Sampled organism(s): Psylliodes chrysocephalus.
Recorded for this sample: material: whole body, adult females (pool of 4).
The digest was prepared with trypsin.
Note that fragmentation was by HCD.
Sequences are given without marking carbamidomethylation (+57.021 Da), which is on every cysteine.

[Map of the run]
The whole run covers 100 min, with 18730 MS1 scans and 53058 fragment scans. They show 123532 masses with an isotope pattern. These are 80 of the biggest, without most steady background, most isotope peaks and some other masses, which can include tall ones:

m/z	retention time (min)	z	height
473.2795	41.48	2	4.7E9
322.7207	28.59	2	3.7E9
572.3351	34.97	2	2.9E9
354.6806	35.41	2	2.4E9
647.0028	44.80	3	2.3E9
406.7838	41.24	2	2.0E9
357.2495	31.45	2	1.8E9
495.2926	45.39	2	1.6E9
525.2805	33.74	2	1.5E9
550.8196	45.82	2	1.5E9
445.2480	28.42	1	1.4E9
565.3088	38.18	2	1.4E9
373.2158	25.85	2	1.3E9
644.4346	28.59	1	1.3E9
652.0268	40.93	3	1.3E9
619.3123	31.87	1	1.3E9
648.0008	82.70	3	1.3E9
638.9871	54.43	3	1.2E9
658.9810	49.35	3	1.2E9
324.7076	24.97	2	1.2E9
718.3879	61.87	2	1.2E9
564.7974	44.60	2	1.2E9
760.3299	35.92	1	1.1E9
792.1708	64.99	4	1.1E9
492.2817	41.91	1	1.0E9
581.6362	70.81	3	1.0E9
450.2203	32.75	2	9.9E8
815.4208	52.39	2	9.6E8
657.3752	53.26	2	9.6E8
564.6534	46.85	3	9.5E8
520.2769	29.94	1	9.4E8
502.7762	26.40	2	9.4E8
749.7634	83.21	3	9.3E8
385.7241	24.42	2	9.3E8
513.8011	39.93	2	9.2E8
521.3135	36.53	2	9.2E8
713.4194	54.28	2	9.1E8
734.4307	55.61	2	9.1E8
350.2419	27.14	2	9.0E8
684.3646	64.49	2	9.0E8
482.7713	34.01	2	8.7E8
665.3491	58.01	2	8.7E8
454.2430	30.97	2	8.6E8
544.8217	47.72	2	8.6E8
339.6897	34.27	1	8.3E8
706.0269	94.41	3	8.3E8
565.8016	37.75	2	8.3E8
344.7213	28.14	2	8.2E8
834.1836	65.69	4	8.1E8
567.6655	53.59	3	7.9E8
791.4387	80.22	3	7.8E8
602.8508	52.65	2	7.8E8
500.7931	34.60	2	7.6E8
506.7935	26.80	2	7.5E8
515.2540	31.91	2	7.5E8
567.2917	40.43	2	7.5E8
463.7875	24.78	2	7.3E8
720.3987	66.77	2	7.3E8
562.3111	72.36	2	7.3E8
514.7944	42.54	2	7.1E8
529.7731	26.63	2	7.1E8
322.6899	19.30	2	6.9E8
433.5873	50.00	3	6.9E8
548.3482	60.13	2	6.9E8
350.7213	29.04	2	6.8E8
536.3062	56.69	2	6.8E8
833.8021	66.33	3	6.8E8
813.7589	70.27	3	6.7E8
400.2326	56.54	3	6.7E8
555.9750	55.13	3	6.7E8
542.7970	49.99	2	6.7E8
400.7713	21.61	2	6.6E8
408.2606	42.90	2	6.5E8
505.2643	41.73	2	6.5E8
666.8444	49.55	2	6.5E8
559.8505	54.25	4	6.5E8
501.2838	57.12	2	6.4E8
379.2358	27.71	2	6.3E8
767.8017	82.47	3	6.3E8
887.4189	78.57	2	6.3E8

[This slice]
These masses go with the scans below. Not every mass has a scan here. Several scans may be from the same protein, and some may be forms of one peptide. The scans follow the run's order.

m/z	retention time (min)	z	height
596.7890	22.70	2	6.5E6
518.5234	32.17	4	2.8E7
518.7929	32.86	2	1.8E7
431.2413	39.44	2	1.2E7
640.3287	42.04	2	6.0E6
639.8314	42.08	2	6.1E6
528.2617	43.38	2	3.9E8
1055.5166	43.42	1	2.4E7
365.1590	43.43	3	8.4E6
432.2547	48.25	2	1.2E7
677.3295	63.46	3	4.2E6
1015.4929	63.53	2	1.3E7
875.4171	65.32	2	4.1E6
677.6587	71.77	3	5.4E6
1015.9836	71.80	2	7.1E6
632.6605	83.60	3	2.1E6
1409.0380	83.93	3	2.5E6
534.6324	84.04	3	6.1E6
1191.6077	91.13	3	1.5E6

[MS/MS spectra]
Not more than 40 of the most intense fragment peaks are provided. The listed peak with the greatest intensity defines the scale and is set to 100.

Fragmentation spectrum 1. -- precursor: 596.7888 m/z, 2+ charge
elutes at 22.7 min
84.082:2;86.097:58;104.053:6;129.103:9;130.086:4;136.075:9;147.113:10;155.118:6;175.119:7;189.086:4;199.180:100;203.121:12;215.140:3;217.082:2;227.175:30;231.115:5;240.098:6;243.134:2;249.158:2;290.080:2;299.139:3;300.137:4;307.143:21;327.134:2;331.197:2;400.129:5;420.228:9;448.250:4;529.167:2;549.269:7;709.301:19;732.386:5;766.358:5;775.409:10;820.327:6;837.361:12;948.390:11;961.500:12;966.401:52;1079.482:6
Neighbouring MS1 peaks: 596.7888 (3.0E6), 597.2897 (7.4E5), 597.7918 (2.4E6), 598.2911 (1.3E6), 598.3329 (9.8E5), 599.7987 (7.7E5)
What each peak is:
y1 147.11
y2 307.14
y3 420.23
y4 549.27
y5 709.30
y6 837.36
y7 966.40
y8 1079.48
b2 227.18
y1-H2O 129.10
y1-NH3 130.09
y6-NH3 820.33
y7-H2O 948.39
a2 199.18
internal-IE-CO 215.14
internal-IE 243.13
internal-CE 290.08
K-NH3 immonium 84.08
L/I immonium 86.10
Candidate: LIEQCELCK 0.99
Protein: Cartilage oligomeric matrix protein (PSYICH_LOCUS14746, A0A9P0D3E7)

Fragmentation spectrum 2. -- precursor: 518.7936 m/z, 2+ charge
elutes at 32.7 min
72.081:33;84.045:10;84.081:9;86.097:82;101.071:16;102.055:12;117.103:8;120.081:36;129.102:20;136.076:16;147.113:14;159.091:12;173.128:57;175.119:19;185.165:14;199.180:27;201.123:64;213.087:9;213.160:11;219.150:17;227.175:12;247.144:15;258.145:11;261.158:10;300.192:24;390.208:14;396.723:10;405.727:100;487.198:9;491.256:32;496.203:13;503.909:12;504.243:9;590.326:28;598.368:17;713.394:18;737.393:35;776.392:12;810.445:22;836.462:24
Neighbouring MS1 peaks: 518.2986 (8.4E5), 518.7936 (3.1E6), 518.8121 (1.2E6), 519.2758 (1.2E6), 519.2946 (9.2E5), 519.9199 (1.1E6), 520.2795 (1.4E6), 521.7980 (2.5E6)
What each peak is:
y1 175.12
y4 390.21
y5 491.26
y6 590.33
y7 737.39
y8 836.46
b2 201.12
b3 300.19
a2 173.13
internal-IV-CO 185.17
internal-IV 213.16
internal-VF-CO 219.15
internal-VF 247.14
internal-VTG 258.15
V immonium 72.08
L/I immonium 86.10
F immonium 120.08
Candidate: SIVFVTGASR 0.99
Protein: Sepiapterin reductase (PSYICH_LOCUS8808, A0A9P0D1P7)

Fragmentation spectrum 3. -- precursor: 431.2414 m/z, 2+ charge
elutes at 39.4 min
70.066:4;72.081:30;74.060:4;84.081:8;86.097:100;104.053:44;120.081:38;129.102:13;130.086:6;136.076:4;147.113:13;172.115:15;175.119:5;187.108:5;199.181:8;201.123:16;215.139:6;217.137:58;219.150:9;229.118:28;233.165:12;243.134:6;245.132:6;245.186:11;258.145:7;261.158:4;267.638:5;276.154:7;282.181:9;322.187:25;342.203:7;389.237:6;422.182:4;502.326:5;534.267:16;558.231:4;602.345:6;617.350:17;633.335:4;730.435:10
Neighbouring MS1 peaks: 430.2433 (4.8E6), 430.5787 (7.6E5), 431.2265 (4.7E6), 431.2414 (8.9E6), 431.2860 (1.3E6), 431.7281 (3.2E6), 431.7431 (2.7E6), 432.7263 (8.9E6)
What each peak is:
y1 147.11
y2 276.15
y3 389.24
y4 502.33
y5 617.35
y6 730.44
b2 245.13
y1-H2O 129.10
y1-NH3 130.09
y2-H2O 258.15
a2 217.14
internal-LD-CO 201.12
internal-LE-CO 215.14
internal-LD 229.12
internal-LE 243.13
internal-LDI 342.20
K-NH3 immonium 84.08
L/I immonium 86.10
M immonium 104.05
Candidate: MLDILEK 0.95
Protein: Sepiapterin reductase (PSYICH_LOCUS8808, A0A9P0D1P7)

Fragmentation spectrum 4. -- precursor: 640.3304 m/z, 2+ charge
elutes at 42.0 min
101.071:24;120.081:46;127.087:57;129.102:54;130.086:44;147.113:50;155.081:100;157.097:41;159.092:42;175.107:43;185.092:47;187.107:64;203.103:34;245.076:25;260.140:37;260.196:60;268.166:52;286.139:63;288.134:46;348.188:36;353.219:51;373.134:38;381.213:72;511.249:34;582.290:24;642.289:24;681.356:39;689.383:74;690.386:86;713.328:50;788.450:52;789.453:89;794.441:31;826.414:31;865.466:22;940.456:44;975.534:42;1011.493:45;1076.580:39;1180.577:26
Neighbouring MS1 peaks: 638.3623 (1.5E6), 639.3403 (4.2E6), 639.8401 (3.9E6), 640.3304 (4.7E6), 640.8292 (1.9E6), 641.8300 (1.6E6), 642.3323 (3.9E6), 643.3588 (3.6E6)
What each peak is:
y1 147.11
y4 348.19
y5 511.25
y6 642.29
y7 713.33
y8 826.41
y9 940.46
y10 1011.49
b2 155.08
b3 268.17
y1-H2O 129.10
y1-NH3 130.09
y2-NH3 187.11
a2 127.09
Candidate: GPLANLAMYGSGK picked at isotope +1 0.99
Protein: Sepiapterin reductase (PSYICH_LOCUS8808, A0A9P0D1P7)

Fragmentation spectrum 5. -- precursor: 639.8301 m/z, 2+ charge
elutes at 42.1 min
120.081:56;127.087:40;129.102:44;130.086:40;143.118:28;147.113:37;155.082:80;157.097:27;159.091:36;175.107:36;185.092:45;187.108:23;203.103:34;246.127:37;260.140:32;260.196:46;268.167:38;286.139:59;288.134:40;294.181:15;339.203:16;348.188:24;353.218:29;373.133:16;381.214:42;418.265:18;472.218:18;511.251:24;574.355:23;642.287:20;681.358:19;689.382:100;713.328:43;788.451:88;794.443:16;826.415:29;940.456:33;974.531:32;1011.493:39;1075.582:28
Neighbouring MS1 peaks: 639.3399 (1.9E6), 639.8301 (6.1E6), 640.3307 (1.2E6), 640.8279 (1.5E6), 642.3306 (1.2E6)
What each peak is:
y1 147.11
y4 348.19
y5 511.25
y6 642.29
y7 713.33
y8 826.42
y9 940.46
y10 1011.49
b2 155.08
b3 268.17
b4 339.20
y1-H2O 129.10
y1-NH3 130.09
y2-NH3 187.11
a2 127.09
Candidate: GPLANLAMYGSGK 0.99
Protein: Sepiapterin reductase (PSYICH_LOCUS8808, A0A9P0D1P7)

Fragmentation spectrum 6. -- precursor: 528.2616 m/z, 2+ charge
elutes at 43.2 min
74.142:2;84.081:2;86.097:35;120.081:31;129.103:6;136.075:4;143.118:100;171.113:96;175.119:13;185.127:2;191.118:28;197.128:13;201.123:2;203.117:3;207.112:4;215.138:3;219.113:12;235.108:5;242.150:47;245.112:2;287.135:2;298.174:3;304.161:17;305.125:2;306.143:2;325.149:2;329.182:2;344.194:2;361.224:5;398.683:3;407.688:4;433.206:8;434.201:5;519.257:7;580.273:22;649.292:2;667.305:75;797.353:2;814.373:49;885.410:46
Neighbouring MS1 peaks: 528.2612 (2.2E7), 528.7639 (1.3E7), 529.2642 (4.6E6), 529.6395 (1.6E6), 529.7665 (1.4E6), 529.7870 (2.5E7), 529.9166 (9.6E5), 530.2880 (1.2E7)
What each peak is:
y1 175.12
y2 304.16
y3 433.21
y4 580.27
y5 667.31
y6 814.37
y6++ 407.69
y7 885.41
b2 171.11
b3 242.15
y2-NH3 287.14
y5-H2O 649.29
y5-H2O++ 325.15
y6-NH3 797.35
y6-H2O++ 398.68
y7-H2O++ 434.20
a2 143.12
prec-H2O++ 519.26
internal-LA 185.13
internal-AF-CO 191.12
internal-FS-CO 207.11
internal-AF 219.11
internal-FS 235.11
internal-AFS 306.14
L/I immonium 86.10
F immonium 120.08
Candidate: GLAFSFEER 0.99
Protein: Malic enzyme (PSYICH_LOCUS2304, A0A9P0CJJ4)

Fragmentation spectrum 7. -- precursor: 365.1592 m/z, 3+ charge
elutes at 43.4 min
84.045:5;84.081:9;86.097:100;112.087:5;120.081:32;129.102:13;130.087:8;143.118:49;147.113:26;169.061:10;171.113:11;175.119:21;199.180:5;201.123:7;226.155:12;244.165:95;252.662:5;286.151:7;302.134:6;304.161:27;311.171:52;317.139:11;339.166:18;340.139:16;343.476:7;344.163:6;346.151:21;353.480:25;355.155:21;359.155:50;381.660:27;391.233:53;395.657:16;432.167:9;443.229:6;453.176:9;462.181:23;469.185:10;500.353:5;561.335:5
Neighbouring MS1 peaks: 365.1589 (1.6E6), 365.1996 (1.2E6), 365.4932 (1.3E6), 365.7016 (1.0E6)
What each peak is: nothing assigned
Candidate: none found

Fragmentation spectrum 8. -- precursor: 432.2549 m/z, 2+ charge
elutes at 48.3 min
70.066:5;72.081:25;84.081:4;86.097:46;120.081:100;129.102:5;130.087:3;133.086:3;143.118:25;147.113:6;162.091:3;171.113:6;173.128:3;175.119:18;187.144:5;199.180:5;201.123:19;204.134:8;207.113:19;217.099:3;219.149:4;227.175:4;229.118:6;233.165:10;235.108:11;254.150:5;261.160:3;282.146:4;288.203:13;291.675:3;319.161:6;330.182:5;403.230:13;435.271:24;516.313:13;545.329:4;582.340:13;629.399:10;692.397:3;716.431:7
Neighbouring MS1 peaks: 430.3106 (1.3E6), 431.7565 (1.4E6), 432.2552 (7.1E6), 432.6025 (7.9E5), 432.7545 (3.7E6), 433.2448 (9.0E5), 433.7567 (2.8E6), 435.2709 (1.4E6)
What each peak is:
y1 175.12
y3 403.23
y4 516.31
y5 629.40
y6 716.43
b2 235.11
b2-H2O 217.10
b3-H2O 330.18
a2 207.11
internal-SL-CO 173.13
internal-LL-CO 199.18
internal-SL 201.12
internal-LL 227.18
internal-LD 229.12
L/I immonium 86.10
F immonium 120.08
Candidate: FSLLLDR 0.98
Protein: Cartilage oligomeric matrix protein (PSYICH_LOCUS14746, A0A9P0D3E7)

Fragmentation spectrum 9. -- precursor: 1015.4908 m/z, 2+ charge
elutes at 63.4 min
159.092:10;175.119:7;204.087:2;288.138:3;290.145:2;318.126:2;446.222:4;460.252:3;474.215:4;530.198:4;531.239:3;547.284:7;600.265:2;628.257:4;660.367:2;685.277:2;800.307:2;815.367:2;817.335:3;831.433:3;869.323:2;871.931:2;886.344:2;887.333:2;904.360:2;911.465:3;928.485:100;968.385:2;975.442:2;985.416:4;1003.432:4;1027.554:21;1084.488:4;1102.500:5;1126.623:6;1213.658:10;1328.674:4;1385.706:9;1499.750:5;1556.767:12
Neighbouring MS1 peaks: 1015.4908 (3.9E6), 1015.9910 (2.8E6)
What each peak is:
y1 175.12
y2 290.15
y4 460.25
y5 547.28
y6 660.37
y8 831.43
y9 928.49
y10 1027.55
y11 1126.62
y12 1213.66
y13 1328.67
y14 1385.71
y15 1499.75
y16 1556.77
y17++ 871.93
b3 288.14
b4 474.22
b5 531.24
b8 817.34
b9 904.36
b10 1003.43
b11 1102.50
y9-NH3 911.47
b6-NH3 628.26
b7-NH3 685.28
b8-NH3 800.31
b9-H2O 886.34
b9-NH3 887.33
b10-H2O 985.42
b11-H2O 1084.49
a4 446.22
a10 975.44
internal-MW 318.13
W immonium 159.09
Candidate: VGMWGNGDSVVPGNISGLDR 0.99
Protein: Malic enzyme (PSYICH_LOCUS2304, A0A9P0CJJ4)

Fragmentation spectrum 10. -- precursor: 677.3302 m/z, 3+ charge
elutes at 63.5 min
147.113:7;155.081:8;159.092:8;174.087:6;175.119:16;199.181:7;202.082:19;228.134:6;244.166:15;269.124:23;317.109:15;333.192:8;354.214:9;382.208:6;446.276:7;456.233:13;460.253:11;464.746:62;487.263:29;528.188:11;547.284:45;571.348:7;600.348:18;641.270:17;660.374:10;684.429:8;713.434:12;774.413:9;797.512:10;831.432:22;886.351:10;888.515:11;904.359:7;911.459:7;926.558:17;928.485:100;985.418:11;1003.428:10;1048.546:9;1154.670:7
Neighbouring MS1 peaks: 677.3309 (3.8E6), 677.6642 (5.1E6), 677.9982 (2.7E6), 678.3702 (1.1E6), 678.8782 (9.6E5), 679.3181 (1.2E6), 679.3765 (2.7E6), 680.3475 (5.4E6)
The same neutral mass as scan 9, in a different charge state and at about the same time. The peaks in common include scan 9's b9, b10, y1, y4, y5, y6, y8 and y9.
What each peak is:
y1 175.12
y4 460.25
y5 547.28
y6 660.37
y7 774.41
y8 831.43
y9 928.49
y9++ 464.75
b9 904.36
b10 1003.43
y9-NH3 911.46
y9-NH3++ 456.23
b9-H2O 886.35
b10-H2O 985.42
internal-PG 155.08
internal-NI 228.13
internal-PGN 269.12
internal-PGNI 382.21
W immonium 159.09
Candidate: VGMWGNGDSVVPGNISGLDR 0.90
Protein: Malic enzyme (PSYICH_LOCUS2304, A0A9P0CJJ4)

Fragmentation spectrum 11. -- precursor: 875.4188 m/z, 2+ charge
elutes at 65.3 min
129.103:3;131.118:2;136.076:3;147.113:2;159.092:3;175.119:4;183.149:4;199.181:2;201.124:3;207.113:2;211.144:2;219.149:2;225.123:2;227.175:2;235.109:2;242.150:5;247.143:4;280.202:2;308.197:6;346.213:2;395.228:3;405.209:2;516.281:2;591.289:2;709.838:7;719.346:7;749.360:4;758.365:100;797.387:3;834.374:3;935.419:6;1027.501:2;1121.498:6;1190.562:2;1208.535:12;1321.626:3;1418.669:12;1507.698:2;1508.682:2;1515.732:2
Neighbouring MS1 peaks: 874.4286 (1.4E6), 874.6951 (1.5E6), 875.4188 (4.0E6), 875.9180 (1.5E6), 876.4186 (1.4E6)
What each peak is:
y1 175.12
y3 405.21
y4 591.29
y5 719.35
y6 834.37
y7 935.42
y8 1121.50
y9 1208.54
y10 1321.63
y11 1418.67
y11++ 709.84
y12 1515.73
y12++ 758.37
b2 235.11
y12-H2O++ 749.36
a2 207.11
internal-PI-CO 183.15
internal-IS 201.12
internal-PI 211.14
internal-PPI 308.20
internal-SPPI 395.23
W immonium 159.09
Candidate: FSPPISWTDQWTER 0.75 / something else 0.25

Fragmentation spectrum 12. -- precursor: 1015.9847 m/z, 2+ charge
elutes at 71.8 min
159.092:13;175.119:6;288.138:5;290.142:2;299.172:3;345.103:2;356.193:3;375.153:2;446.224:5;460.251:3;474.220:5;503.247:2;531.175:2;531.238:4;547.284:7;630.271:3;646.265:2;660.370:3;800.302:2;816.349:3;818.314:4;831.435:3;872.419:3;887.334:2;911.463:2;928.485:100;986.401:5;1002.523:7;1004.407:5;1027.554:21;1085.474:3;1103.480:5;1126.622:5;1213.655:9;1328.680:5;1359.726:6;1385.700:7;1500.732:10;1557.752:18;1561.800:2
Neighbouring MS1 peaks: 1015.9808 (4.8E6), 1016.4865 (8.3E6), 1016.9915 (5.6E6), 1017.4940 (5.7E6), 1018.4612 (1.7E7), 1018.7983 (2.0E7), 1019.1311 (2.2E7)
Against scan 10, this peptide measures about 0.99 Da heavier. Shared peaks include that scan's y1, y4, y5, y6, y8 and y9. Moved by the same mass: that scan's b10 to 1004.41.
What each peak is:
y1 175.12
y4 460.25
y5 547.28
y6 660.37
y8 831.44
y9 928.49
y10 1027.55
y11 1126.62
y12 1213.66
y13 1328.68
y14 1385.70
y15 1500.73
y16 1557.75
y17++ 872.42
b3 288.14
b4 474.22
b5 531.24
b6 646.27
b8 818.31
b10 1004.41
b11 1103.48
y9-NH3 911.46
b8-H2O 800.30
b9-H2O 887.33
b10-H2O 986.40
b11-H2O 1085.47
a4 446.22
a5 503.25
internal-GN(deam)GD 345.10
W immonium 159.09
Candidate: VGMWGN(deam)GDSVVPGNISGLDR 0.99
Protein: Malic enzyme (PSYICH_LOCUS2304, A0A9P0CJJ4)

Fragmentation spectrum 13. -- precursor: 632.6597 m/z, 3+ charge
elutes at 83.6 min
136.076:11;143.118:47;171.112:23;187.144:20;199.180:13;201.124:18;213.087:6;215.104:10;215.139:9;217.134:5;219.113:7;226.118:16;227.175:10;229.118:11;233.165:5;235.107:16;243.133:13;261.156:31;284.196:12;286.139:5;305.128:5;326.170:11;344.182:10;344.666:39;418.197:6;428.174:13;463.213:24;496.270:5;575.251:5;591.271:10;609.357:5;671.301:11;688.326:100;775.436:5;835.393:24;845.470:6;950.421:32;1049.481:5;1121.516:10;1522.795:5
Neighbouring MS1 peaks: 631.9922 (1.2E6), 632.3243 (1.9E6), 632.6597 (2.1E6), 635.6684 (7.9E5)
What each peak is:
y2 261.16
y4 463.21
y5 591.27
y6 688.33
y6++ 344.67
y7 835.39
y7++ 418.20
y8 950.42
y9 1049.48
b2 171.11
b3 284.20
b8 845.47
y6-NH3 671.30
b5-H2O 496.27
b6-H2O 609.36
a2 143.12
internal-TL-CO 187.14
internal-LL-CO 199.18
internal-VD 215.10
internal-TL 215.14
internal-FA 219.11
internal-PQ 226.12
internal-LL 227.18
internal-LE 243.13
internal-AVD 286.14
internal-LET-H2O 326.17
internal-LET 344.18
internal-PQSD 428.17
Candidate: GLLETLFAVDFPQSDNK picked at isotope +2 0.99
Protein: Cartilage oligomeric matrix protein (PSYICH_LOCUS14746, A0A9P0D3E7)

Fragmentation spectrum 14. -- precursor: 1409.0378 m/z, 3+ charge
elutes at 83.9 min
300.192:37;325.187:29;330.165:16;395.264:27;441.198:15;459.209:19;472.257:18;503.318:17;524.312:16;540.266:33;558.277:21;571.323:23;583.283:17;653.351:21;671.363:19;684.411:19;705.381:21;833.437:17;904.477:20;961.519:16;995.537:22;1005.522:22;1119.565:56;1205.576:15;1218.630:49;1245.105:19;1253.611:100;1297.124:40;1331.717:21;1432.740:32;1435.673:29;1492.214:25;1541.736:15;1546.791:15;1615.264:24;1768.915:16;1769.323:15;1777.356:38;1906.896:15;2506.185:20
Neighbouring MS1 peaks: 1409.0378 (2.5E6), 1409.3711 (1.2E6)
What each peak is:
y4 503.32
y6 705.38
y7 833.44
y8 904.48
y9 1005.52
y10 1119.57
y11 1218.63
y12 1331.72
y13 1432.74
y14 1546.79
y23 2506.19
y23++ 1253.61
y24++ 1297.12
y26++ 1435.67
y27++ 1492.21
y28++ 1541.74
y29++ 1615.26
y32++ 1777.36
b3 300.19
b6 671.36
b9 995.54
y23-NH3++ 1245.11
b4-H2O 395.26
b5-H2O 524.31
b6-H2O 653.35
internal-PNI 325.19
internal-SIE 330.17
internal-SIEE 459.21
internal-PNIF 472.26
internal-PNIFV 571.32
internal-PNIFVI 684.41
Candidate: VLSIEEPNIFVINYSPGPVDTDMFNTIVNTAQSDEVKK picked at isotope +1 0.90
Protein: Sepiapterin reductase (PSYICH_LOCUS8808, A0A9P0D1P7)

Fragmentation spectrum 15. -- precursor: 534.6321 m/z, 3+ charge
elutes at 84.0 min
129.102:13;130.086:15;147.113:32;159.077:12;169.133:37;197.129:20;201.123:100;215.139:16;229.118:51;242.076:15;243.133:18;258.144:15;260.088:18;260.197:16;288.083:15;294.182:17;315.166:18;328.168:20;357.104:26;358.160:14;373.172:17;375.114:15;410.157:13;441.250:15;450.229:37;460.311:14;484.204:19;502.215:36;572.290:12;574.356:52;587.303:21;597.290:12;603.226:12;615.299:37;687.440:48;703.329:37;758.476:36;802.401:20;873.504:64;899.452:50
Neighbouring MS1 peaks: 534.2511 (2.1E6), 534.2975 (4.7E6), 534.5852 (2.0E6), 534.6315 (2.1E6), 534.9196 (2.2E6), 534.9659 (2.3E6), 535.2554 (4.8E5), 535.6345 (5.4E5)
What each peak is:
y1 147.11
y2 260.20
y4 460.31
y5 574.36
y6 687.44
y7 758.48
y8 873.50
b2 243.13
b3 358.16
b5 502.22
b6 615.30
y1-H2O 129.10
y1-NH3 130.09
b5-H2O 484.20
b6-H2O 597.29
a2 215.14
a6 587.30
internal-SL 201.12
internal-LD 229.12
internal-DSG-H2O 242.08
internal-SGI 258.14
internal-DSG 260.09
internal-LNS 315.17
internal-DSGI 373.17
Candidate: LEDSGILDALNSLIK picked at isotope +1 0.99
Protein: Cartilage oligomeric matrix protein (PSYICH_LOCUS14746, A0A9P0D3E7)

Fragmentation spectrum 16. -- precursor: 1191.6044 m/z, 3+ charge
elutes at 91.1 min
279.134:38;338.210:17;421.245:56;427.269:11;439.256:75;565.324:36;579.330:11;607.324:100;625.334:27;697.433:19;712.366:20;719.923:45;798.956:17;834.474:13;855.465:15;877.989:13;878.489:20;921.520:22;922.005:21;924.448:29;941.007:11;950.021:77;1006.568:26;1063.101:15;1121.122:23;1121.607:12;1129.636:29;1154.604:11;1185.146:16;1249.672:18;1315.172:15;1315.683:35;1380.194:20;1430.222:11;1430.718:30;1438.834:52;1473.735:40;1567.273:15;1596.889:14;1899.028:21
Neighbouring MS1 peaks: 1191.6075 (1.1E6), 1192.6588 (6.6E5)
What each peak is: nothing assigned
Candidate: no peptide assigned

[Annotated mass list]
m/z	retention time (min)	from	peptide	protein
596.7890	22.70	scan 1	LIEQCELCK	Cartilage oligomeric matrix protein (A0A9P0D3E7)
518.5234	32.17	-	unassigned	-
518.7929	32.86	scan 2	SIVFVTGASR	Sepiapterin reductase (A0A9P0D1P7)
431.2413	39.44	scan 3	MLDILEK	Sepiapterin reductase (A0A9P0D1P7)
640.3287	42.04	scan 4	GPLANLAMYGSGK picked at isotope +1	Sepiapterin reductase (A0A9P0D1P7)
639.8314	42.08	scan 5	GPLANLAMYGSGK	Sepiapterin reductase (A0A9P0D1P7)
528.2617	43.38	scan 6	GLAFSFEER	Malic enzyme (A0A9P0CJJ4)
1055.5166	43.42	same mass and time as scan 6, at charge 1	GLAFSFEER	Malic enzyme (A0A9P0CJJ4)
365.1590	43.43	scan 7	unassigned	-
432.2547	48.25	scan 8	FSLLLDR	Cartilage oligomeric matrix protein (A0A9P0D3E7)
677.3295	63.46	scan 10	VGMWGNGDSVVPGNISGLDR	Malic enzyme (A0A9P0CJJ4)
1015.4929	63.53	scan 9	VGMWGNGDSVVPGNISGLDR	Malic enzyme (A0A9P0CJJ4)
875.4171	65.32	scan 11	FSPPISWTDQWTER (uncertain)	-
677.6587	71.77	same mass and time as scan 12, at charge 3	VGMWGN(deam)GDSVVPGNISGLDR	Malic enzyme (A0A9P0CJJ4)
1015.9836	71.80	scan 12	VGMWGN(deam)GDSVVPGNISGLDR	Malic enzyme (A0A9P0CJJ4)
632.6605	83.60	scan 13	GLLETLFAVDFPQSDNK picked at isotope +2	Cartilage oligomeric matrix protein (A0A9P0D3E7)
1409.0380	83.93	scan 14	VLSIEEPNIFVINYSPGPVDTDMFNTIVNTAQSDEVKK picked at isotope +1	Sepiapterin reductase (A0A9P0D1P7)
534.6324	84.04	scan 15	LEDSGILDALNSLIK picked at isotope +1	Cartilage oligomeric matrix protein (A0A9P0D3E7)
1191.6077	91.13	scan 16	unassigned	-

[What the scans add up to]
- Scans 1, 8, 13 and 15: 4 peptides of Cartilage oligomeric matrix protein (PSYICH_LOCUS14746, A0A9P0D3E7). These scans cover residues 56-79, 248-262 and 284-292 of its 1068 residues.
- Scans 2, 3, 4, 5 and 14: 4 peptides of Sepiapterin reductase (PSYICH_LOCUS8808, A0A9P0D1P7). These scans cover residues 10-19, 164-176, 185-222 and 242-248 of its 262 residues.
- Scans 6, 9, 10 and 12: 2 peptides of Malic enzyme (PSYICH_LOCUS2304, A0A9P0CJJ4). These scans cover residues 69-88 and 97-105 of its 633 residues.